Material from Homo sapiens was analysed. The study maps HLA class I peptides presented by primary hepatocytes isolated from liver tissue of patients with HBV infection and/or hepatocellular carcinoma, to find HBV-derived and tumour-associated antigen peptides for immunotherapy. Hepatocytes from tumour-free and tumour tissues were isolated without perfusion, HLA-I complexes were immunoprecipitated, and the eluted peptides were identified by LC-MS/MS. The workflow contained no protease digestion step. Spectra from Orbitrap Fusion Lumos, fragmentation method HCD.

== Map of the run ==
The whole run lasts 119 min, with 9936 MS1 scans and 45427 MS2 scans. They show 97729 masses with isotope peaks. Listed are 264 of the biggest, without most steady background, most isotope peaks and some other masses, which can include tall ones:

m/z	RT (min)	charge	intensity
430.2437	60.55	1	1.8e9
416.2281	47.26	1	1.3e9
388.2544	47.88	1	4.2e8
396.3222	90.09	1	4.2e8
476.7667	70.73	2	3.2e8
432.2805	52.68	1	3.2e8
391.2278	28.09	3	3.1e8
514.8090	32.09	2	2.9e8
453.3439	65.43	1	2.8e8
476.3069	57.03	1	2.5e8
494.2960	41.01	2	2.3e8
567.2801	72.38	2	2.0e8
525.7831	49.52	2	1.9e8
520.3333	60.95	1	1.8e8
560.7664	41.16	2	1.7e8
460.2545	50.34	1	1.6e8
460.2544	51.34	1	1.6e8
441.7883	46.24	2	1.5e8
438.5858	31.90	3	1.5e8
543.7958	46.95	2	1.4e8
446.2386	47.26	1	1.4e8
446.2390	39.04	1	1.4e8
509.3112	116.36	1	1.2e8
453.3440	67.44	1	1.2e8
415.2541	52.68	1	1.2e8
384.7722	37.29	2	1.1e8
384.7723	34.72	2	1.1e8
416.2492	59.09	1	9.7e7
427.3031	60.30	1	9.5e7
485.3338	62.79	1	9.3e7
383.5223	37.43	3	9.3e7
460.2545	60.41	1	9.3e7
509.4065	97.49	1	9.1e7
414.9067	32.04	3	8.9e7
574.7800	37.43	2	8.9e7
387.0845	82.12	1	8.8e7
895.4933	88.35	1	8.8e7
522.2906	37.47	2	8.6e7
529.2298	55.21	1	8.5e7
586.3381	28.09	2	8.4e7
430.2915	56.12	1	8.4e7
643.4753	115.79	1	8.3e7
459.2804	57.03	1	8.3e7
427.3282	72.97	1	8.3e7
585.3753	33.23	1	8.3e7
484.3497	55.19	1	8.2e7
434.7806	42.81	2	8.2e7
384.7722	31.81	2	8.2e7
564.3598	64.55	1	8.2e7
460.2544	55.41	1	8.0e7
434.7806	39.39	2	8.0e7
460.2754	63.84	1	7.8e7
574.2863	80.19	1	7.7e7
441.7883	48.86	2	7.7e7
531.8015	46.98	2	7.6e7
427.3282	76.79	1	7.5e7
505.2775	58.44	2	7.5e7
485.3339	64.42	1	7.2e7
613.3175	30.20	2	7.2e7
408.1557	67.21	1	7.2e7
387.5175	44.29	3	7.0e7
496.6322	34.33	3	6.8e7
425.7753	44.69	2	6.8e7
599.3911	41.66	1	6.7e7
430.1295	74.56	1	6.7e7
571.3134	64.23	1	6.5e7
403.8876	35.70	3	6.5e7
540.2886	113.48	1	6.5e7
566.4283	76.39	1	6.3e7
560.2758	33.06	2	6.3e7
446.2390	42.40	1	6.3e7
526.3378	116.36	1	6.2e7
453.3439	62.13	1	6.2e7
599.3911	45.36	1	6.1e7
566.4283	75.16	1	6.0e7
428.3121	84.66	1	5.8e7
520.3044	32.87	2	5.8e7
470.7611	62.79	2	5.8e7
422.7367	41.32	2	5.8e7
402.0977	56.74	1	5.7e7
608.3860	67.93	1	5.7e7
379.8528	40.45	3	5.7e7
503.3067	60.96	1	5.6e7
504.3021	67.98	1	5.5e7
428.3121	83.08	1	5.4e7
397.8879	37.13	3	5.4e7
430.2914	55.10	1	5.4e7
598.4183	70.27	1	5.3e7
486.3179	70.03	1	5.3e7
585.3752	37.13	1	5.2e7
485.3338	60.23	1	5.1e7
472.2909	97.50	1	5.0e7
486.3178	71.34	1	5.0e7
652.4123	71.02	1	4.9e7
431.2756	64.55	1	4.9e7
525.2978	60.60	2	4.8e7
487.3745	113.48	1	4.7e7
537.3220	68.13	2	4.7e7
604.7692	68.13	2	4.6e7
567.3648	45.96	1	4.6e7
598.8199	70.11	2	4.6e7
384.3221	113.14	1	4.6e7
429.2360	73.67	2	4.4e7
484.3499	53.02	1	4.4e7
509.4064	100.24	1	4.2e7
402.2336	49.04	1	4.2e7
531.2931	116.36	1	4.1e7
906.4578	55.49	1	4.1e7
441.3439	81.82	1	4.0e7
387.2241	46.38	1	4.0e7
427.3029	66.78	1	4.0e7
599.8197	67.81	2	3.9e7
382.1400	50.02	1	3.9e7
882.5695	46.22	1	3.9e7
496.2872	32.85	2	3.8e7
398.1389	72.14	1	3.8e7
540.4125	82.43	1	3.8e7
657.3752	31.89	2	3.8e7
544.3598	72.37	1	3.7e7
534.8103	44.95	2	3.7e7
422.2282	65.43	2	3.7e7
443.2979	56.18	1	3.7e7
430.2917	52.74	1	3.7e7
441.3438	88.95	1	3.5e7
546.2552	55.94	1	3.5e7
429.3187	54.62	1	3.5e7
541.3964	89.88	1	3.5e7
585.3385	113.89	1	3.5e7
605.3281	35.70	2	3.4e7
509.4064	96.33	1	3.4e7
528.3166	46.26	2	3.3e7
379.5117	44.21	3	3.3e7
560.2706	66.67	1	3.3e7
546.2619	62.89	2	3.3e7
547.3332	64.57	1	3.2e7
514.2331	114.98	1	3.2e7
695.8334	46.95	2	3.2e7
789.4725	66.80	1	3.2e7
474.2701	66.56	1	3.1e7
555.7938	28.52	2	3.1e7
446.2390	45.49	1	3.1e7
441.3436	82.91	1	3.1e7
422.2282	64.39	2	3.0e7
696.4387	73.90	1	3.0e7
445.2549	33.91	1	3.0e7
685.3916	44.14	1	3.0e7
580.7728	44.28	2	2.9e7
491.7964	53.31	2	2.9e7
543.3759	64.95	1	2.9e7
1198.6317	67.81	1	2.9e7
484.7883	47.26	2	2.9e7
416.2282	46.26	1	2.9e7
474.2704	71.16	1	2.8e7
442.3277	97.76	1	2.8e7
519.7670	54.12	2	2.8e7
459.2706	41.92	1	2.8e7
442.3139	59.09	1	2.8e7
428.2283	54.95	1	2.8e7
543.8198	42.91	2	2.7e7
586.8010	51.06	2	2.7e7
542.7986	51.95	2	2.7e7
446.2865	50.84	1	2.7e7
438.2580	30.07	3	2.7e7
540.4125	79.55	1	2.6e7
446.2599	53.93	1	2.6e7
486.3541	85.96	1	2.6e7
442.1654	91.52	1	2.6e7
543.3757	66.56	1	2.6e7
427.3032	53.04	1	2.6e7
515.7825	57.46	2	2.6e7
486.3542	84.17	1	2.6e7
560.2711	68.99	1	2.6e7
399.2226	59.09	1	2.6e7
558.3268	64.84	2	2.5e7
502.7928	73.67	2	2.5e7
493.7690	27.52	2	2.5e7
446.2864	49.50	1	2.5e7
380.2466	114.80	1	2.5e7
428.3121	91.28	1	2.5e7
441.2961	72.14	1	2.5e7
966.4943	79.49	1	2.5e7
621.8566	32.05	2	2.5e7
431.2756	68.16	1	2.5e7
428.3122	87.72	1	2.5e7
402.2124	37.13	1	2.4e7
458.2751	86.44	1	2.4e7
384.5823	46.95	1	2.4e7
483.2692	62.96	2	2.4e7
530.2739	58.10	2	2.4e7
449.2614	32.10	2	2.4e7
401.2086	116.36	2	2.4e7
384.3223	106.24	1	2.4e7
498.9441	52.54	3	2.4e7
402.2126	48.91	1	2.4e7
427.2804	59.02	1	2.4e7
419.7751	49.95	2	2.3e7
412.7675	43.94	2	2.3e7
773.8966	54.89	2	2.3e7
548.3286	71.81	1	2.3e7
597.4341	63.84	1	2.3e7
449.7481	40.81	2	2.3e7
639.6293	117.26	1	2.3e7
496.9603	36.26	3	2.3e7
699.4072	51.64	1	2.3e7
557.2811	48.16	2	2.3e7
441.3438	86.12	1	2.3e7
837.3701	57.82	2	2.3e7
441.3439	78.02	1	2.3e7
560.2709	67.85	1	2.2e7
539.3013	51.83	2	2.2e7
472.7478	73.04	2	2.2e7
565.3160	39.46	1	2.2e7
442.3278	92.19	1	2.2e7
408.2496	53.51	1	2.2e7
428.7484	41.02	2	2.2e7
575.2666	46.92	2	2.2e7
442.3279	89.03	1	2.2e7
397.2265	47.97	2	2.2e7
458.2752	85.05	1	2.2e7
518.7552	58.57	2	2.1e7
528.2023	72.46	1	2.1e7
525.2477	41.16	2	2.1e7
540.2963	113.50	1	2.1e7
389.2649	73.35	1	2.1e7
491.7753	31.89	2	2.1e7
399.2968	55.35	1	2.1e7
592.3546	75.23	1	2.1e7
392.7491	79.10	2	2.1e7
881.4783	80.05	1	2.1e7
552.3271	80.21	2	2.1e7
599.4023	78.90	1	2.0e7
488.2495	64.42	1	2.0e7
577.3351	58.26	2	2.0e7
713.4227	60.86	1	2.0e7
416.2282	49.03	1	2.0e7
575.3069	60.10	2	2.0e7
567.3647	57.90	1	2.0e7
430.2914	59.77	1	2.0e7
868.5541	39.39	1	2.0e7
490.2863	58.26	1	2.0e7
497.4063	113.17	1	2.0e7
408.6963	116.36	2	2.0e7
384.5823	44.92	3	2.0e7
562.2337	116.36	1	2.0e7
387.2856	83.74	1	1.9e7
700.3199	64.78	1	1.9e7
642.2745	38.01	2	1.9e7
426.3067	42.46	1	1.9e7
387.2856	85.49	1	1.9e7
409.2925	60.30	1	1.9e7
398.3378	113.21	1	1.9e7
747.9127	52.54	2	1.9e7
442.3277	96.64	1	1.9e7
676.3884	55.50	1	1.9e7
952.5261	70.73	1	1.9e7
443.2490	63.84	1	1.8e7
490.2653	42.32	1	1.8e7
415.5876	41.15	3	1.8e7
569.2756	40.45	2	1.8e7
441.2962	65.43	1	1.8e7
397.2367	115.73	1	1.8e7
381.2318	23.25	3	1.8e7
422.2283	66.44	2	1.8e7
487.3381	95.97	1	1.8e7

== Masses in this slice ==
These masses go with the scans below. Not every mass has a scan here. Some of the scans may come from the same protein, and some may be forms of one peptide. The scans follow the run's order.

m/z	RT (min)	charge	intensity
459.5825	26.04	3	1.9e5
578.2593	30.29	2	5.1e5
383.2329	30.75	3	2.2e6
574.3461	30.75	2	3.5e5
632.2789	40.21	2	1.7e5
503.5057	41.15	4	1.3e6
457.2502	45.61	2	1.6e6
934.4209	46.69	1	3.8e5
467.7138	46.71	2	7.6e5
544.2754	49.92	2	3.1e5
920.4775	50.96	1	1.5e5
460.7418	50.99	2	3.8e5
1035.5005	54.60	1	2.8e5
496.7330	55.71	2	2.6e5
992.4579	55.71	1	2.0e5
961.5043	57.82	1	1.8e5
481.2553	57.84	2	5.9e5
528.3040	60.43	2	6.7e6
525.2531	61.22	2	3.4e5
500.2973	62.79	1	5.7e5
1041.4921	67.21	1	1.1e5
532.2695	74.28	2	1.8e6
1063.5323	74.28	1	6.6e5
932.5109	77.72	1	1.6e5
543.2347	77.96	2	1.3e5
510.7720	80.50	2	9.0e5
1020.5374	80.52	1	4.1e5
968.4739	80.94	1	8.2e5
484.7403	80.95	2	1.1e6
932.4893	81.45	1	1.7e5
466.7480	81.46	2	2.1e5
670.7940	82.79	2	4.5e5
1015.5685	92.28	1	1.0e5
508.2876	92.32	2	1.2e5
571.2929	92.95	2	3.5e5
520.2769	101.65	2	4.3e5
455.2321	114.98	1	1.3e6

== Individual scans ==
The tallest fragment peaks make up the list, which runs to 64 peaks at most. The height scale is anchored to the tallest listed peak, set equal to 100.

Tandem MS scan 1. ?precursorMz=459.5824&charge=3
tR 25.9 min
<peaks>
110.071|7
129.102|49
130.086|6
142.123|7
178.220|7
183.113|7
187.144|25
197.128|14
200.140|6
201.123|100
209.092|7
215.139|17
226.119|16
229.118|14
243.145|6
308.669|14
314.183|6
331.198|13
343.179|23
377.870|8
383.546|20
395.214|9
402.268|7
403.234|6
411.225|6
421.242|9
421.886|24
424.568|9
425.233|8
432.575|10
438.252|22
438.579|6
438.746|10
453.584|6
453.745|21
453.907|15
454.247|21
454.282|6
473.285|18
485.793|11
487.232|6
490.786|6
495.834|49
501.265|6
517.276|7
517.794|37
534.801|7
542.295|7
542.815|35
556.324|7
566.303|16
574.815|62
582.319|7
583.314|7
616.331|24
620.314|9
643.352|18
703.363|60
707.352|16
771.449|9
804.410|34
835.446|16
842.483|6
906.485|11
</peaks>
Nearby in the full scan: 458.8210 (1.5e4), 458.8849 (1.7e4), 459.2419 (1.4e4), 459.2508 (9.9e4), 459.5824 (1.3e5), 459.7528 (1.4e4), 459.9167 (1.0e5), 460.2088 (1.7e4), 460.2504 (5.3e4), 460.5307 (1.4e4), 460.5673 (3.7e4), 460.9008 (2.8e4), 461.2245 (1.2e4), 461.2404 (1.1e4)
Matches:
- DLNKAKSM[Oxidation]GQRL [99%]
Protein: Trifunctional enzyme subunit beta, mitochondrial (HADHB, P55084)
Labelled peaks: 473.285 (y4); 620.314 (y5); 707.352 (y6); 835.446 (y7); 906.485 (y8); 453.745 (y8²⁺); 517.794 (y9²⁺); 574.815 (y10²⁺); 383.546 (y10³⁺); 421.242 (y11³⁺); 229.118 (b2); 542.295 (b5); 556.324 (y5-CH4SO); 643.352 (y6-CH4SO); 771.449 (y7-CH4SO); 842.483 (y8-CH4SO); 485.793 (y9-CH4SO²⁺); 542.815 (y10-CH4SO²⁺); 566.303 (y10-NH3²⁺); 201.123 (a2); 438.252 (prec-CH4SO³⁺); 453.584 (prec-H2O³⁺); 453.907 (prec-NH3³⁺); 314.183 (int. NKA); 454.247 (y8²⁺ isotope)

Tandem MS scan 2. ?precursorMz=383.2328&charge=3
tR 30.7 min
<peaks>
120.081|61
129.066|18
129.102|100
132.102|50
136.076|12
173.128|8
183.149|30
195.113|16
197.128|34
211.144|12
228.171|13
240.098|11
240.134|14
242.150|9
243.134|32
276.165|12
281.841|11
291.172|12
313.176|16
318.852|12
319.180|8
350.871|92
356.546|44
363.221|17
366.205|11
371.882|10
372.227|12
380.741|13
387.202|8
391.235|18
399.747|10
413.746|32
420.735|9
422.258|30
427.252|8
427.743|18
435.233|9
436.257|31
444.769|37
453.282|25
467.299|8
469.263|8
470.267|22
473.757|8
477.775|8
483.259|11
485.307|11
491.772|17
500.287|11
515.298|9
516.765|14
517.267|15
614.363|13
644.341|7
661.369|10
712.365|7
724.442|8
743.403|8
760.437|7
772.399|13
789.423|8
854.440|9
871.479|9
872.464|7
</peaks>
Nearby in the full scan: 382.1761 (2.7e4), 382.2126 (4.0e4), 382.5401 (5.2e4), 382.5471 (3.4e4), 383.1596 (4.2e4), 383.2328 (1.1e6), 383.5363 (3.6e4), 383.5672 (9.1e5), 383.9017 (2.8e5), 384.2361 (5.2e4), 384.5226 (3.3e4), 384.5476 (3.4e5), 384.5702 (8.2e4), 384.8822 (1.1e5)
Matches:
- KVKEKFQQL [95%]
Protein: Vesicle transport protein SEC20 (BNIP1, Q12981)
Labelled peaks: 132.102 (y1); 228.171 (b2); 485.307 (b4); 380.741 (b6²⁺); 444.769 (b7²⁺); 242.150 (y2-H2O); 243.134 (y2-NH3); 211.144 (b2-NH3); 467.299 (b4-H2O); 372.227 (b6-NH3²⁺); 436.257 (b7-NH3²⁺); 500.287 (b8-NH3²⁺); 120.081 (imm F)

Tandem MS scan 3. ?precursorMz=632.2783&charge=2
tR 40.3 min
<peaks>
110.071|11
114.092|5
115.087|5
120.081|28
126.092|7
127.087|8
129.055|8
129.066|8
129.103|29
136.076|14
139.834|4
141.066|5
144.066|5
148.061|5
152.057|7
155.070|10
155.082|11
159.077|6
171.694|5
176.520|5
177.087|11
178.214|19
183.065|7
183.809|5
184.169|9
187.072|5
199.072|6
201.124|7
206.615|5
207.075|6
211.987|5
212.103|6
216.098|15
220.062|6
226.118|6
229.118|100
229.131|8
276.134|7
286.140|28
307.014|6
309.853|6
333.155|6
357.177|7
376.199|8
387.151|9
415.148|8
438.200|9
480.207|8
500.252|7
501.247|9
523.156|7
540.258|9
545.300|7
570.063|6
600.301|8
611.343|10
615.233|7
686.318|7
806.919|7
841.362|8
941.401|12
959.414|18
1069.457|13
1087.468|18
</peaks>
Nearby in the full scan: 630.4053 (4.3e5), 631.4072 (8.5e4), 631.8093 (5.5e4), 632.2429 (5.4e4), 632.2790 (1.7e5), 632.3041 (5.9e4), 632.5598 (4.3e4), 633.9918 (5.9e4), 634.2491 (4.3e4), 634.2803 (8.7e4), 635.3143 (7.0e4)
Matches: unidentified

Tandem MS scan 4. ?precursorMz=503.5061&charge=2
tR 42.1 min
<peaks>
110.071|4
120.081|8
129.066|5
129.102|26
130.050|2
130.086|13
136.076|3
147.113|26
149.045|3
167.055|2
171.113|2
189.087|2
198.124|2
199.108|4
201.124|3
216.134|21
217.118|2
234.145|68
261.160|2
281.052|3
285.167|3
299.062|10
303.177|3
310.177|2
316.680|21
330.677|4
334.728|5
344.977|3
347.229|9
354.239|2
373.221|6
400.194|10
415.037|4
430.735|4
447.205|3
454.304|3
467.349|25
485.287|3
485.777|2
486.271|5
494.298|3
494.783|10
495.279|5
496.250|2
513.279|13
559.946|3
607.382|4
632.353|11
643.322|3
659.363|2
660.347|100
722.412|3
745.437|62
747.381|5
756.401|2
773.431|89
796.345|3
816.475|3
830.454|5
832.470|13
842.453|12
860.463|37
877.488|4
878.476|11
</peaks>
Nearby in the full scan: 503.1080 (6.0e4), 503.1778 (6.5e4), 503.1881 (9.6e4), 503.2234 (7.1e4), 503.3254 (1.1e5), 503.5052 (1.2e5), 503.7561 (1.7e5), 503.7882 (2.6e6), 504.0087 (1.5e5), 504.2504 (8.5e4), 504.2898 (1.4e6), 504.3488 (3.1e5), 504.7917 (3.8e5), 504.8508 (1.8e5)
Matches: no peptide assigned

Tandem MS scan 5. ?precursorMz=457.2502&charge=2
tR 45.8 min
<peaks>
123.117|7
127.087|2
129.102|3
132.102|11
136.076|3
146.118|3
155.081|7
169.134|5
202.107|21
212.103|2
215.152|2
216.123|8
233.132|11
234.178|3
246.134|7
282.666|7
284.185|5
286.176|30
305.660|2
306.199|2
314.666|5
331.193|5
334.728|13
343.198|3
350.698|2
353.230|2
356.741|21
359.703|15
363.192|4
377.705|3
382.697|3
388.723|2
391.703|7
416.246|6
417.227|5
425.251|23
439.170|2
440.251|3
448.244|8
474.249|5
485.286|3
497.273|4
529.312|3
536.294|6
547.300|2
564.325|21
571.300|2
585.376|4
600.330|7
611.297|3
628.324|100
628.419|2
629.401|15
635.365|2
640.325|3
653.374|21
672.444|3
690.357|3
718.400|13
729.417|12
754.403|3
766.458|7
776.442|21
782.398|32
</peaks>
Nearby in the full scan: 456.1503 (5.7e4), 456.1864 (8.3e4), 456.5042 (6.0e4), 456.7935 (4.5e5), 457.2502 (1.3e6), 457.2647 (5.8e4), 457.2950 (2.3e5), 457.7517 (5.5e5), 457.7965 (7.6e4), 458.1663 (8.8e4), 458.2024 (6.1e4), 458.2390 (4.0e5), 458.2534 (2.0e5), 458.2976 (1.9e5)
Matches:
- M[Oxidation]LRGPGPGL [99%]
Protein: Fibronectin (FN1, P02751)
Labelled peaks: 132.102 (y1); 286.176 (y3); 343.198 (y4); 440.251 (y5); 497.273 (y6); 653.374 (y7); 766.458 (y8); 417.227 (b3); 474.249 (b4); 571.300 (b5); 628.324 (b6); 314.666 (b6²⁺); 363.192 (b7²⁺); 782.398 (b8); 391.703 (b8²⁺); 353.230 (b3-CH4SO); 564.325 (b6-CH4SO); 611.297 (b6-NH3); 305.660 (b6-H2O²⁺); 718.400 (b8-CH4SO); 382.697 (b8-H2O²⁺); 233.132 (a2); 600.330 (a6); 754.403 (a8); 425.251 (prec-CH4SO²⁺); 448.244 (prec-H2O²⁺); 127.087 (int. GP-CO); 155.081 (int. GP); 212.103 (int. GPG)

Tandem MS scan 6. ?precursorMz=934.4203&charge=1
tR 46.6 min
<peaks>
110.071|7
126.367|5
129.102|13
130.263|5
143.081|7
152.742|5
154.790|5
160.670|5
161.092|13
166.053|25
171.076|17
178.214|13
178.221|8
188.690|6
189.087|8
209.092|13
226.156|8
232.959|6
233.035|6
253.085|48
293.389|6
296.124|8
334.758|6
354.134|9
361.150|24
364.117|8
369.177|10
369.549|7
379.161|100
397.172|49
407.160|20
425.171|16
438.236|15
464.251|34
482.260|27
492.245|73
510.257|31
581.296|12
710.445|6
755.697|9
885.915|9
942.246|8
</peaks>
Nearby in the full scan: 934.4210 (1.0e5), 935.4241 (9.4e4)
Matches:
- [Gln->pyro-Glu]-QPSTIATSM[Oxidation] [99%]
Protein: Eukaryotic translation initiation factor 6 (EIF6, P56537)
Labelled peaks: 166.053 (y1); 253.085 (y2); 354.134 (y3); 425.171 (y4); 209.092 (b2); 296.124 (b3); 397.172 (b4); 510.257 (b5); 581.296 (b6); 189.087 (y2-CH4SO); 407.160 (y4-H2O); 379.161 (b4-H2O); 492.245 (b5-H2O); 369.177 (a4); 482.260 (a5)

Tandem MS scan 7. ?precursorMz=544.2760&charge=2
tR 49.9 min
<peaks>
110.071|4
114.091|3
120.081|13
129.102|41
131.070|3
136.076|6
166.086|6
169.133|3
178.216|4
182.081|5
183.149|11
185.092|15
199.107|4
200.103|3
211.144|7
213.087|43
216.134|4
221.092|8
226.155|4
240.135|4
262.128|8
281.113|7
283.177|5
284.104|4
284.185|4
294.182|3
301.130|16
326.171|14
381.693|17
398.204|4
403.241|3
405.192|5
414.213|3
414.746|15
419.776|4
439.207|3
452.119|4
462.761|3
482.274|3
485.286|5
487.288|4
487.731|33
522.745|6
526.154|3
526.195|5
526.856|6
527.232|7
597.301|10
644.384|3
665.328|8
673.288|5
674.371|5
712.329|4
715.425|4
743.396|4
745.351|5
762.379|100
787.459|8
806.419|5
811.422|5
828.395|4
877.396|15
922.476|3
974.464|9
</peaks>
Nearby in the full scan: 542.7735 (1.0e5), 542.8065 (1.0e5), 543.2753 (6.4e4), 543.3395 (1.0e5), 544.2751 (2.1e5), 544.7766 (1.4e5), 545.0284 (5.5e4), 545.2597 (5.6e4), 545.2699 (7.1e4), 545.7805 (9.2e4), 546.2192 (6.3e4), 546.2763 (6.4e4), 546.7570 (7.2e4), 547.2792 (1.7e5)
Matches:
- LPDPGKAQDF [99%]
Protein: Sister chromatid cohesion protein PDS5 homolog A (PDS5A, Q29RF7) (or a close relative)
Labelled peaks: 166.086 (y1); 281.113 (y2); 665.328 (y6); 762.379 (y7); 381.693 (y7²⁺); 877.396 (y8); 439.207 (y8²⁺); 974.464 (y9); 487.731 (y9²⁺); 211.144 (b2); 326.171 (b3); 922.476 (b9); 745.351 (y7-NH3); 183.149 (a2); 185.092 (int. PD-CO); 200.103 (int. AQ); 213.087 (int. PD); 283.177 (int. PGK); 398.204 (int. DPGK); 482.274 (int. PGKAQ); 597.301 (int. PGKAQD); 120.081 (imm F)

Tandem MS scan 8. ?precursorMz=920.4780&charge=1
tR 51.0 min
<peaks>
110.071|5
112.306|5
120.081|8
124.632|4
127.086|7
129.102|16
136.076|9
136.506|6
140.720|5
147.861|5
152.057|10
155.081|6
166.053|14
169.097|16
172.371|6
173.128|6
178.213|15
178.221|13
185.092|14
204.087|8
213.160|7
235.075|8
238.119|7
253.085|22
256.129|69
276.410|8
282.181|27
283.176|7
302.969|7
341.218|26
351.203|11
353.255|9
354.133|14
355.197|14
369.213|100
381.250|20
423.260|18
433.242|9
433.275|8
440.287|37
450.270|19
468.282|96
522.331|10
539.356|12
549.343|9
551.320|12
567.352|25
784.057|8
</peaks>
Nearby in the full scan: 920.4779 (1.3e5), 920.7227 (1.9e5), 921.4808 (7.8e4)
Matches:
- SPALVVTSM[Oxidation] [99%]
Protein: Monocyte to macrophage differentiation factor (MMD, Q15546)
Labelled peaks: 166.053 (y1); 253.085 (y2); 354.133 (y3); 185.092 (b2); 256.129 (b3); 369.213 (b4); 468.282 (b5); 567.352 (b6); 235.075 (y2-H2O); 351.203 (b4-H2O); 450.270 (b5-H2O); 549.343 (b6-H2O); 341.218 (a4); 440.287 (a5); 539.356 (a6); 169.097 (int. PA); 213.160 (int. LV); 282.181 (int. PAL); 381.250 (int. PALV)

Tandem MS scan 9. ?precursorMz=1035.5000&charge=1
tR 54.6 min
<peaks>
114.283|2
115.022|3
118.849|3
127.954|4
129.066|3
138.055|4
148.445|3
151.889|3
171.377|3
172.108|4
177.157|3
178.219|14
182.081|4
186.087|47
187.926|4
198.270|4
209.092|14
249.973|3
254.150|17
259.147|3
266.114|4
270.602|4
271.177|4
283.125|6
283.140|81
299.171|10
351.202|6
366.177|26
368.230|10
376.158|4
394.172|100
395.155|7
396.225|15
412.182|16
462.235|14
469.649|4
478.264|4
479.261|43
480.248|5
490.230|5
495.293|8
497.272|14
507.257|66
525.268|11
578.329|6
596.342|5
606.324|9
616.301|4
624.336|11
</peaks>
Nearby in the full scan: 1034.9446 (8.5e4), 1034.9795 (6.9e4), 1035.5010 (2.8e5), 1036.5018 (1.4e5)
Matches:
- EPGQIVETY [95%]
Protein: Catenin delta-1 (CTNND1, O60716)
Labelled peaks: 182.081 (y1); 412.182 (b4); 525.268 (b5); 624.336 (b6); 394.172 (b4-H2O); 395.155 (b4-NH3); 507.257 (b5-H2O); 606.324 (b6-H2O); 497.272 (a5); 596.342 (a6); 283.140 (int. PGQ); 299.171 (int. GQI); 396.225 (int. PGQI); 495.293 (int. PGQIV)

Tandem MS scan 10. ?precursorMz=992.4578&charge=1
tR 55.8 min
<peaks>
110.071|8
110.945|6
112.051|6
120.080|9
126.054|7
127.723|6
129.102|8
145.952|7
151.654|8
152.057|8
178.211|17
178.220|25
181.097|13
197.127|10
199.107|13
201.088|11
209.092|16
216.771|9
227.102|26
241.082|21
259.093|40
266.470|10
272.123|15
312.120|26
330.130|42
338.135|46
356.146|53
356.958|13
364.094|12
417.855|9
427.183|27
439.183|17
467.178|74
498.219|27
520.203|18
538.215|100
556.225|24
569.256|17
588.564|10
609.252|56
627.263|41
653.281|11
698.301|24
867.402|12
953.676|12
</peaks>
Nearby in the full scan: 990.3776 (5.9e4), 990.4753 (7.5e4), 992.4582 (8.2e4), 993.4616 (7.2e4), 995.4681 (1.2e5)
Matches:
- EPEEAAALY [99%]
Protein: Acylamino-acid-releasing enzyme (APEH, P13798)
Labelled peaks: 227.102 (b2); 356.146 (b3); 556.225 (b5); 627.263 (b6); 698.301 (b7); 467.178 (b4-H2O); 538.215 (b5-H2O); 609.252 (b6-H2O); 199.107 (a2); 201.088 (int. EA); 241.082 (int. EE-H2O); 259.093 (int. EE); 272.123 (int. EAA); 312.120 (int. EEA-H2O); 330.130 (int. EEA); 427.183 (int. PEEA); 498.219 (int. PEEAA); 569.256 (int. PEEAAA)

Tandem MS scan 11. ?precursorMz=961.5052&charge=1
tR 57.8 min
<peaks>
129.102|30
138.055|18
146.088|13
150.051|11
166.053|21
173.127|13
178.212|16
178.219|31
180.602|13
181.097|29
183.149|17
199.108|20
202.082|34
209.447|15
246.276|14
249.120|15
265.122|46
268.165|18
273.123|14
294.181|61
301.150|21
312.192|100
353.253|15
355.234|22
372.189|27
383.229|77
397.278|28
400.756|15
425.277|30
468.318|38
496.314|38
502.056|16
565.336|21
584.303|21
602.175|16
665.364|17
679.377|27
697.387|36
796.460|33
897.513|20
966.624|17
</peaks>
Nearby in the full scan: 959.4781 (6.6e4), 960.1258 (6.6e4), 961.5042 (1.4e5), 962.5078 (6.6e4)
Matches:
- LPTLASNVM[Oxidation] [99%]
Protein: Nck-associated protein 1 (NCKAP1, Q9Y2A7)
Labelled peaks: 166.053 (y1); 265.122 (y2); 312.192 (b3); 425.277 (b4); 496.314 (b5); 697.387 (b7); 796.460 (b8); 565.336 (b6-H2O); 679.377 (b7-H2O); 183.149 (a2); 397.278 (a4); 468.318 (a5); 301.150 (int. SNV); 372.189 (int. ASNV); 383.229 (int. PTLA); 584.303 (int. PTLASN)

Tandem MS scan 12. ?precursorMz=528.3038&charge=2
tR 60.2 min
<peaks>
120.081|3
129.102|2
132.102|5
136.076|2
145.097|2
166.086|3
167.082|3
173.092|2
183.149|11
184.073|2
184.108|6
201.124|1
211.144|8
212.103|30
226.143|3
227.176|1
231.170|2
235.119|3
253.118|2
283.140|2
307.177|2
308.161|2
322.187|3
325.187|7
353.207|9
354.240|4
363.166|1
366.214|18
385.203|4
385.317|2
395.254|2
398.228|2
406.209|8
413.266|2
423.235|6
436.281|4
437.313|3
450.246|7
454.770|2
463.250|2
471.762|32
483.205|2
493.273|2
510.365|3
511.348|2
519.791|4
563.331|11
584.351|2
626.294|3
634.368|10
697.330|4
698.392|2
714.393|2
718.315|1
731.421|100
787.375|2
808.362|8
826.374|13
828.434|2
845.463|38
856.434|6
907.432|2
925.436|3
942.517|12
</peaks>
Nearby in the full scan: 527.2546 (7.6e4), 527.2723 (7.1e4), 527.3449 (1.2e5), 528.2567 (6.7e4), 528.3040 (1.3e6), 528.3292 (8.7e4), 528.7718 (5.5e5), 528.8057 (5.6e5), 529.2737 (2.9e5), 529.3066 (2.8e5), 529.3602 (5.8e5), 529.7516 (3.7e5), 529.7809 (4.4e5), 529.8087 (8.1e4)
Matches:
- LPNPALQRF [99%]
Protein: Cytochrome P450 1A2 (CYP1A2, P05177)
Labelled peaks: 166.086 (y1); 322.187 (y2); 450.246 (y3); 563.331 (y4); 634.368 (y5); 731.421 (y6); 366.214 (y6²⁺); 845.463 (y7); 423.235 (y7²⁺); 942.517 (y8); 471.762 (y8²⁺); 211.144 (b2); 325.187 (b3); 493.273 (b5); 714.393 (y6-NH3); 828.434 (y7-NH3); 463.250 (y8-NH3²⁺); 307.177 (b3-H2O); 308.161 (b3-NH3); 183.149 (a2); 519.791 (prec-NH3²⁺); 184.108 (int. PN-CO); 212.103 (int. PN); 283.140 (int. NPA); 120.081 (imm F)

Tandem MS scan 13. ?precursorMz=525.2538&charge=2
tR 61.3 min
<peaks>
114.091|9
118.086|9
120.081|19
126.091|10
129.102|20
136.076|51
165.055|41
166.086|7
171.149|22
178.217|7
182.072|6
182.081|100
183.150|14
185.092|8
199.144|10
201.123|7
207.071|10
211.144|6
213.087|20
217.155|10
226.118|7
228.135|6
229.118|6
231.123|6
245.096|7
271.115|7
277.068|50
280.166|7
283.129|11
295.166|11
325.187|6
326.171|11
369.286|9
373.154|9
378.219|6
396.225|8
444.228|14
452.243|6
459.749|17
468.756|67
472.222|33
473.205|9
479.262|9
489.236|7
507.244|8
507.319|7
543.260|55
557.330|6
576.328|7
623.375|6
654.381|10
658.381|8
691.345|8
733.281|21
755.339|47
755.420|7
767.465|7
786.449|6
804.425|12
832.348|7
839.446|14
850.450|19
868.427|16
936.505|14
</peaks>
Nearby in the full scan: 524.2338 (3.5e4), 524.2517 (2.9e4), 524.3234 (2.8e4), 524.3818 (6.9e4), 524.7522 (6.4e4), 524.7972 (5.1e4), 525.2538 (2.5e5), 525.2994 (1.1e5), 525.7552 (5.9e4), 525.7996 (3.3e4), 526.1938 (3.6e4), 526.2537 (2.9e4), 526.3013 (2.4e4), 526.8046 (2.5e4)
Matches:
- M[Oxidation]PQVAPDLY [99%]
Protein: Damage-control phosphatase ARMT1 (ARMT1, Q9H993)
Labelled peaks: 182.081 (y1); 295.166 (y2); 507.244 (y4); 245.096 (b2); 373.154 (b3); 472.222 (b4); 543.260 (b5); 755.339 (b7); 868.427 (b8); 489.236 (y4-H2O); 479.262 (b5-CH4SO); 691.345 (b7-CH4SO); 804.425 (b8-CH4SO); 444.228 (a4); 325.187 (int. PQV); 326.171 (int. PDL); 396.225 (int. PQVA); 136.076 (imm Y)

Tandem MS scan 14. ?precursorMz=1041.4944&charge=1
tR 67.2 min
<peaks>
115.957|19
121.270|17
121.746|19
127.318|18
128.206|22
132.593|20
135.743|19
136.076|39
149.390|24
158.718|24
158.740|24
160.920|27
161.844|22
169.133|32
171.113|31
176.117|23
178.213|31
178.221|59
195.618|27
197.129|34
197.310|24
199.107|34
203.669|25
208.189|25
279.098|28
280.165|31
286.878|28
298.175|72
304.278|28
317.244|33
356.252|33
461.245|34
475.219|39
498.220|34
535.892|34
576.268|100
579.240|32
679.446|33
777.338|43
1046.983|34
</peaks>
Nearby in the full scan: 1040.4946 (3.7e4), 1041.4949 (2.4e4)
Matches:
- TPVYDSNVF [90%]
Protein: Collagen alpha-1(XVIII) chain (COL18A1, P39060)
Labelled peaks: 199.107 (b2); 298.175 (b3); 576.268 (b5); 777.338 (b7); 171.113 (a2); 475.219 (int. PVYD); 136.076 (imm Y)

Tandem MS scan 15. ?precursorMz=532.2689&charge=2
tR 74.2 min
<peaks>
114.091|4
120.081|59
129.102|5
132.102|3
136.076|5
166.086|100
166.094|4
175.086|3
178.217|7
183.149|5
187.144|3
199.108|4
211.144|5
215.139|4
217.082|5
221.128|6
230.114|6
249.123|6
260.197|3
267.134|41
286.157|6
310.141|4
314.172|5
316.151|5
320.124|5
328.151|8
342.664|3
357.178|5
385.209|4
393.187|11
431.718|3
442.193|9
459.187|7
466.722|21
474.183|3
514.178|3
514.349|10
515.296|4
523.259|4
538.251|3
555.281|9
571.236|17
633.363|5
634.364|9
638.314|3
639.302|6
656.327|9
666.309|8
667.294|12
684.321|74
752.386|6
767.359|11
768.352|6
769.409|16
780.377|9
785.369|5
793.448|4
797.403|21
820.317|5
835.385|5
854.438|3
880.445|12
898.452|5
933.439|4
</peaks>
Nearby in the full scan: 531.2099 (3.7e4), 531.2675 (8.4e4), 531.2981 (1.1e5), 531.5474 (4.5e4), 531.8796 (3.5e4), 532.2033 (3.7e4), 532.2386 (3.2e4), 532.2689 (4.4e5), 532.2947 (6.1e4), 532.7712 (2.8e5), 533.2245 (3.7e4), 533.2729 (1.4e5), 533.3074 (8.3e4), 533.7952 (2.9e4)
Matches:
- LPTENELTF [99%]
Protein: Nck-associated protein 1 (NCKAP1, Q9Y2A7)
Labelled peaks: 166.086 (y1); 267.134 (y2); 211.144 (b2); 555.281 (b5); 684.321 (b6); 797.403 (b7); 898.452 (b8); 249.123 (y2-H2O); 835.385 (y7-H2O); 538.251 (b5-NH3); 666.309 (b6-H2O); 667.294 (b6-NH3); 780.377 (b7-NH3); 880.445 (b8-H2O); 183.149 (a2); 656.327 (a6); 769.409 (a7); 523.259 (prec-H2O²⁺); 187.144 (int. LT-CO); 199.108 (int. PT); 215.139 (int. LT); 310.141 (int. PTE-H2O); 328.151 (int. PTE); 357.178 (int. NEL); 442.193 (int. PTEN); 474.183 (int. TENE); 571.236 (int. PTENE); 120.081 (imm F)

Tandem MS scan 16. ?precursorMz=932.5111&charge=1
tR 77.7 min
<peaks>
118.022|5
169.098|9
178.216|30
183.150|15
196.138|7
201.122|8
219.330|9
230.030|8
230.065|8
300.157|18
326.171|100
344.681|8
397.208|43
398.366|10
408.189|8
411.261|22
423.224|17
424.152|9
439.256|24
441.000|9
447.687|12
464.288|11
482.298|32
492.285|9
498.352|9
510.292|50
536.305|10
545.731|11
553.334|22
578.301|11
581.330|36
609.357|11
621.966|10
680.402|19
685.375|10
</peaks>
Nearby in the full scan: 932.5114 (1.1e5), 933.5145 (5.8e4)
Matches:
- APLDLAVAY [80%]
- PLDLAALYG [15%]
Protein: Transmembrane protein 150A (TMEM150A, Q86TG1), if the peptide is right
Labelled peaks (top candidate): 423.224 (y4); 536.305 (y5); 169.098 (b2); 397.208 (b4); 510.292 (b5); 581.330 (b6); 680.402 (b7); 492.285 (b5-H2O); 482.298 (a5); 553.334 (a6); 300.157 (int. DLA); 326.171 (int. PLD); 439.256 (int. PLDL); 609.357 (int. PLDLAV)

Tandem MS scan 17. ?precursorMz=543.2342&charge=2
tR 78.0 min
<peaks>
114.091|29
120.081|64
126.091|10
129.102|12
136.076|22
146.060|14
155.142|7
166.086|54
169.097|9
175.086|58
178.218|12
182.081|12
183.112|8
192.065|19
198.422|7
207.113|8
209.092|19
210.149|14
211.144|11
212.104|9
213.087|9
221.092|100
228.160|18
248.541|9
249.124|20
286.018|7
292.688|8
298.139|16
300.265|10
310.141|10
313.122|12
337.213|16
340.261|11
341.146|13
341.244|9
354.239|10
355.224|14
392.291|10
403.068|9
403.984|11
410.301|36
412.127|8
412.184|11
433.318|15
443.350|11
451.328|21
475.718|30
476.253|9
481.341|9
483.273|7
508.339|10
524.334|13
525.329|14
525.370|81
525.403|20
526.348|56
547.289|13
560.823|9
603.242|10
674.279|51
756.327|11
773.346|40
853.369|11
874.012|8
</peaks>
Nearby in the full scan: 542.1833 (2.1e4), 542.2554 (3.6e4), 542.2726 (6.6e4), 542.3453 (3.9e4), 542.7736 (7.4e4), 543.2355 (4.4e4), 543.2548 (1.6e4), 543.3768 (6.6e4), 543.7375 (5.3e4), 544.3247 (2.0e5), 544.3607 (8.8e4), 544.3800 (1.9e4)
Matches:
- APNEFDVM[Oxidation]F [98%]
Protein: Cyclic GMP-AMP synthase (CGAS, Q8N884)
Labelled peaks: 166.086 (y1); 313.122 (y2); 169.097 (b2); 412.184 (b4); 674.279 (b6); 773.346 (b7); 249.124 (y2-CH4SO); 853.369 (y7-CH4SO); 756.327 (b7-NH3); 341.146 (int. PNE); 603.242 (int. PNEFD); 120.081 (imm F)

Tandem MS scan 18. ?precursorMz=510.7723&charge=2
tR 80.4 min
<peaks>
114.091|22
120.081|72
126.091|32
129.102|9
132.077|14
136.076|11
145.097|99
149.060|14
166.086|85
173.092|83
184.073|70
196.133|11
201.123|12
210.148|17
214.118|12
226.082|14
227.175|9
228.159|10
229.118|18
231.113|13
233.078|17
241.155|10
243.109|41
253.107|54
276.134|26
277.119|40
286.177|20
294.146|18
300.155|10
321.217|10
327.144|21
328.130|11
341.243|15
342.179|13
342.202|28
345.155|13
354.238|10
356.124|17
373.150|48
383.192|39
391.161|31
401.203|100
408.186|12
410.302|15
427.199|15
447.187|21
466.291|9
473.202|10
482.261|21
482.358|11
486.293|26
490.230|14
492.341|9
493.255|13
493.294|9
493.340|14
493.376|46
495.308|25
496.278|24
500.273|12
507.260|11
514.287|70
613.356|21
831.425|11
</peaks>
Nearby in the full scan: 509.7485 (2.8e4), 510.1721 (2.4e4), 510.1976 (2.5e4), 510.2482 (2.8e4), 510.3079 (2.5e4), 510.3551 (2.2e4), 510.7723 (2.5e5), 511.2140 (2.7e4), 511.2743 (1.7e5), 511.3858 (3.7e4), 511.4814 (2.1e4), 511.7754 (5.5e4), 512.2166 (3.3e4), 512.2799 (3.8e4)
Matches:
- TALDIVNQF [99%]
Protein: Caskin-2 (CASKIN2, Q8WXE0)
Labelled peaks: 166.086 (y1); 294.146 (y2); 408.186 (y3); 507.260 (y4); 173.092 (b2); 286.177 (b3); 401.203 (b4); 514.287 (b5); 613.356 (b6); 276.134 (y2-H2O); 277.119 (y2-NH3); 391.161 (y3-NH3); 490.230 (y4-NH3); 831.425 (y7-NH3); 383.192 (b4-H2O); 496.278 (b5-H2O); 145.097 (a2); 486.293 (a5); 201.123 (int. LD-CO); 214.118 (int. VN); 229.118 (int. LD); 243.109 (int. NQ); 300.155 (int. ALD); 342.179 (int. VNQ); 342.202 (int. LDI); 120.081 (imm F)

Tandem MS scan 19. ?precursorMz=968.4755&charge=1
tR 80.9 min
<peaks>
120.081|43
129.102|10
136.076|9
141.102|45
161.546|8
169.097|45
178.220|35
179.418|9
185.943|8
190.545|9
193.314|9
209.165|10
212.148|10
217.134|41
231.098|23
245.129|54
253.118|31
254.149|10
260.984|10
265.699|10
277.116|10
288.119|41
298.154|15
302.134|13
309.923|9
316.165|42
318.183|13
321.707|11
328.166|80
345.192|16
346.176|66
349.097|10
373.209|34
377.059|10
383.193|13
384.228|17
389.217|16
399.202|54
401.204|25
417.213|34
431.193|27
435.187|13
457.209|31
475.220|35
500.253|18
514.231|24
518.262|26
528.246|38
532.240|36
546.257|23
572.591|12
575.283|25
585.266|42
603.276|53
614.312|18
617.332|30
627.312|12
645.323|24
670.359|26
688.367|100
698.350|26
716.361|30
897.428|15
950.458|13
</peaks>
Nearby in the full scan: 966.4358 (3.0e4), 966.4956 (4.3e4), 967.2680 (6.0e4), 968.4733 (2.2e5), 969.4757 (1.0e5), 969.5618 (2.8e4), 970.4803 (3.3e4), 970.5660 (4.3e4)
Matches:
- APFTEGISF [99%]
Protein: Apolipoprotein L2 (APOL2, Q9BQE5)
Labelled peaks: 253.118 (y2); 897.428 (y8); 169.097 (b2); 316.165 (b3); 417.213 (b4); 546.257 (b5); 603.276 (b6); 716.361 (b7); 399.202 (b4-H2O); 528.246 (b5-H2O); 585.266 (b6-H2O); 698.350 (b7-H2O); 141.102 (a2); 389.217 (a4); 518.262 (a5); 575.283 (a6); 688.367 (a7); 950.458 (prec-H2O); 288.119 (int. TEG); 328.166 (int. PFT-H2O); 346.176 (int. PFT); 401.204 (int. TEGI); 435.187 (int. FTEG); 475.220 (int. PFTE); 532.240 (int. PFTEG); 645.323 (int. PFTEGI); 120.081 (imm F)

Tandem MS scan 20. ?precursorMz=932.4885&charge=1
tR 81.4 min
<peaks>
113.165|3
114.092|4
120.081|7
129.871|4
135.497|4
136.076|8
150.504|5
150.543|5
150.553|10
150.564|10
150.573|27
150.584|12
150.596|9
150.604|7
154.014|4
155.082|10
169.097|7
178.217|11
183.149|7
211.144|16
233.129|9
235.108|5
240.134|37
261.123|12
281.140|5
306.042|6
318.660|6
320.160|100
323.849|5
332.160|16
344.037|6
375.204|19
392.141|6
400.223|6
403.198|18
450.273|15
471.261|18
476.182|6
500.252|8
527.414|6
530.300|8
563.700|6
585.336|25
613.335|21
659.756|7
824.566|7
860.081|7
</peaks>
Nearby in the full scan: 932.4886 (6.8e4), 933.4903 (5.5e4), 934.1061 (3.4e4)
Matches:
- YPAAPLPGF [99%]
Protein: Galactokinase (GALK1, P51570)
Labelled peaks: 320.160 (y3); 530.300 (y5); 261.123 (b2); 332.160 (b3); 403.198 (b4); 500.252 (b5); 613.335 (b6); 233.129 (a2); 375.204 (a4); 585.336 (a6); 240.134 (int. PAA); 450.273 (int. PAAPL); 120.081 (imm F); 136.076 (imm Y)

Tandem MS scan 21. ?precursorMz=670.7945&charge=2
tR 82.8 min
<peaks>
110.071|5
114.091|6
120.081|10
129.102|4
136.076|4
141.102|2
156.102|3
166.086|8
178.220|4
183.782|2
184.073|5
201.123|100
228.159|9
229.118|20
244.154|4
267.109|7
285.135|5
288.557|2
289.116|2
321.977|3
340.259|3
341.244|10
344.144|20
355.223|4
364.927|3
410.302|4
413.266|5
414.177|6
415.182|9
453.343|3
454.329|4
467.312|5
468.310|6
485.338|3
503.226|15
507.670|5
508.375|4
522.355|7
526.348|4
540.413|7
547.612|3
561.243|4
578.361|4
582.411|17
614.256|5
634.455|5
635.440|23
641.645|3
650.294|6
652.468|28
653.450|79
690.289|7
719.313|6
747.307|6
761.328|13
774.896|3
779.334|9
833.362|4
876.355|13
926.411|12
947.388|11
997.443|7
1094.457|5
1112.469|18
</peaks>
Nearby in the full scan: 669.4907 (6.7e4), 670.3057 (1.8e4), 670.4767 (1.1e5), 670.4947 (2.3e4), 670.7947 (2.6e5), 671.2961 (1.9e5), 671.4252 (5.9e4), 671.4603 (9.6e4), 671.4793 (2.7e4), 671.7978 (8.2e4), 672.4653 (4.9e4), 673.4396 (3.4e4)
Matches:
- DIDAFEFHEAF [99%]
Protein: Trifunctional enzyme subunit beta, mitochondrial (HADHB, P55084)
Labelled peaks: 166.086 (y1); 503.226 (y4); 650.294 (y5); 779.334 (y6); 926.411 (y7); 997.443 (y8); 1112.469 (y9); 229.118 (b2); 344.144 (b3); 415.182 (b4); 761.328 (y6-H2O); 1094.457 (y9-H2O); 201.123 (a2); 267.109 (int. HE); 285.135 (int. FH); 414.177 (int. EFH); 561.243 (int. FEFH); 110.071 (imm H); 120.081 (imm F)

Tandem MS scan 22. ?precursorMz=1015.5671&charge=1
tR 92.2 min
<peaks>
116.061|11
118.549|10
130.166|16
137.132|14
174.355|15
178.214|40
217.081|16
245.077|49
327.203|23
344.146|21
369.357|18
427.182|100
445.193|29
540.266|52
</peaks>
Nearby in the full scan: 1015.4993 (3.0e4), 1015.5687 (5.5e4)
Matches:
- DEVTIVNIL [85%]
Protein: Annexin A2 (ANXA2, P07355)
Labelled peaks: 245.077 (b2); 344.146 (b3); 445.193 (b4); 427.182 (b4-H2O); 540.266 (b5-H2O); 217.081 (a2); 327.203 (int. IVN)

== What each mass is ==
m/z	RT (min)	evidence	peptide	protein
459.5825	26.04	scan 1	DLNKAKSM[Oxidation]GQRL	HADHB
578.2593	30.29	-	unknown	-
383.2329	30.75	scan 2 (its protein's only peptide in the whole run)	KVKEKFQQL	BNIP1 (rests on one peptide)
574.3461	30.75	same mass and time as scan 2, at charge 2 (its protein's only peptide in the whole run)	KVKEKFQQL	BNIP1 (rests on one peptide)
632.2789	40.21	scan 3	unknown	-
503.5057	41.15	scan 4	unknown	-
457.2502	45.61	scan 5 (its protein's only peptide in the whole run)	M[Oxidation]LRGPGPGL	FN1 (rests on one peptide)
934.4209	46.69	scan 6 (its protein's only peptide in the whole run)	[Gln->pyro-Glu]-QPSTIATSM[Oxidation]	EIF6 (rests on one peptide)
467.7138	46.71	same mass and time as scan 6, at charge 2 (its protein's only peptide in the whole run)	[Gln->pyro-Glu]-QPSTIATSM[Oxidation]	EIF6 (rests on one peptide)
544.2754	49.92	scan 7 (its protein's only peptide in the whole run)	LPDPGKAQDF	PDS5A (or a close relative) (rests on one peptide)
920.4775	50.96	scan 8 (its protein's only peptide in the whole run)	SPALVVTSM[Oxidation]	MMD (rests on one peptide)
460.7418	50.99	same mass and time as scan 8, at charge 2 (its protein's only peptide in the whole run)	SPALVVTSM[Oxidation]	MMD (rests on one peptide)
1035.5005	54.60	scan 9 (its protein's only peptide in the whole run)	EPGQIVETY	CTNND1 (rests on one peptide)
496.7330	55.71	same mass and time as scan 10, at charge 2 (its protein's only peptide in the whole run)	EPEEAAALY	APEH (rests on one peptide)
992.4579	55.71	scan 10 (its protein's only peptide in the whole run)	EPEEAAALY	APEH (rests on one peptide)
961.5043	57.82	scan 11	LPTLASNVM[Oxidation]	NCKAP1
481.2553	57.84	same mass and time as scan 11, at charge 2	LPTLASNVM[Oxidation]	NCKAP1
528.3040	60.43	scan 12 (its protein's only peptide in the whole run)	LPNPALQRF	CYP1A2 (rests on one peptide)
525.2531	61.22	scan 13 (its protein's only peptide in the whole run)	M[Oxidation]PQVAPDLY	ARMT1 (rests on one peptide)
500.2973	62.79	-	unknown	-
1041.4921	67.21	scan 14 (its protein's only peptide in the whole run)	TPVYDSNVF	COL18A1 (rests on one peptide)
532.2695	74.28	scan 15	LPTENELTF	NCKAP1
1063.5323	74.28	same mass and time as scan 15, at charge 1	LPTENELTF	NCKAP1
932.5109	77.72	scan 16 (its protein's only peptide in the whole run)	APLDLAVAY (uncertain)	TMEM150A, if the peptide is right (rests on one peptide)
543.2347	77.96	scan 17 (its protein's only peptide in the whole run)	APNEFDVM[Oxidation]F	CGAS (rests on one peptide)
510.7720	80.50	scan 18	TALDIVNQF	CASKIN2
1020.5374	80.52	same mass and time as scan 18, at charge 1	TALDIVNQF	CASKIN2
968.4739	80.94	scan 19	APFTEGISF	APOL2
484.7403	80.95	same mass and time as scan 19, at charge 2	APFTEGISF	APOL2
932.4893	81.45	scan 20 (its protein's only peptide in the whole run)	YPAAPLPGF	GALK1 (rests on one peptide)
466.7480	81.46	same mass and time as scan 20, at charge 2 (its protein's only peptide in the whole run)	YPAAPLPGF	GALK1 (rests on one peptide)
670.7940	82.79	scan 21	DIDAFEFHEAF	HADHB
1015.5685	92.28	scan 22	DEVTIVNIL	ANXA2
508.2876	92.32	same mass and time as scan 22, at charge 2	DEVTIVNIL	ANXA2
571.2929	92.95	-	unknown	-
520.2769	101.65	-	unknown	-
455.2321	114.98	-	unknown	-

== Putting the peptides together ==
- Scans 1 and 21: 2 peptides of Trifunctional enzyme subunit beta, mitochondrial (HADHB, P55084). These scans cover residues 185-196 and 372-382 of its 474 residues.
- Scans 11 and 15: 2 peptides of Nck-associated protein 1 (NCKAP1, Q9Y2A7). These scans cover residues 817-825 and 1007-1015 of its 1128 residues.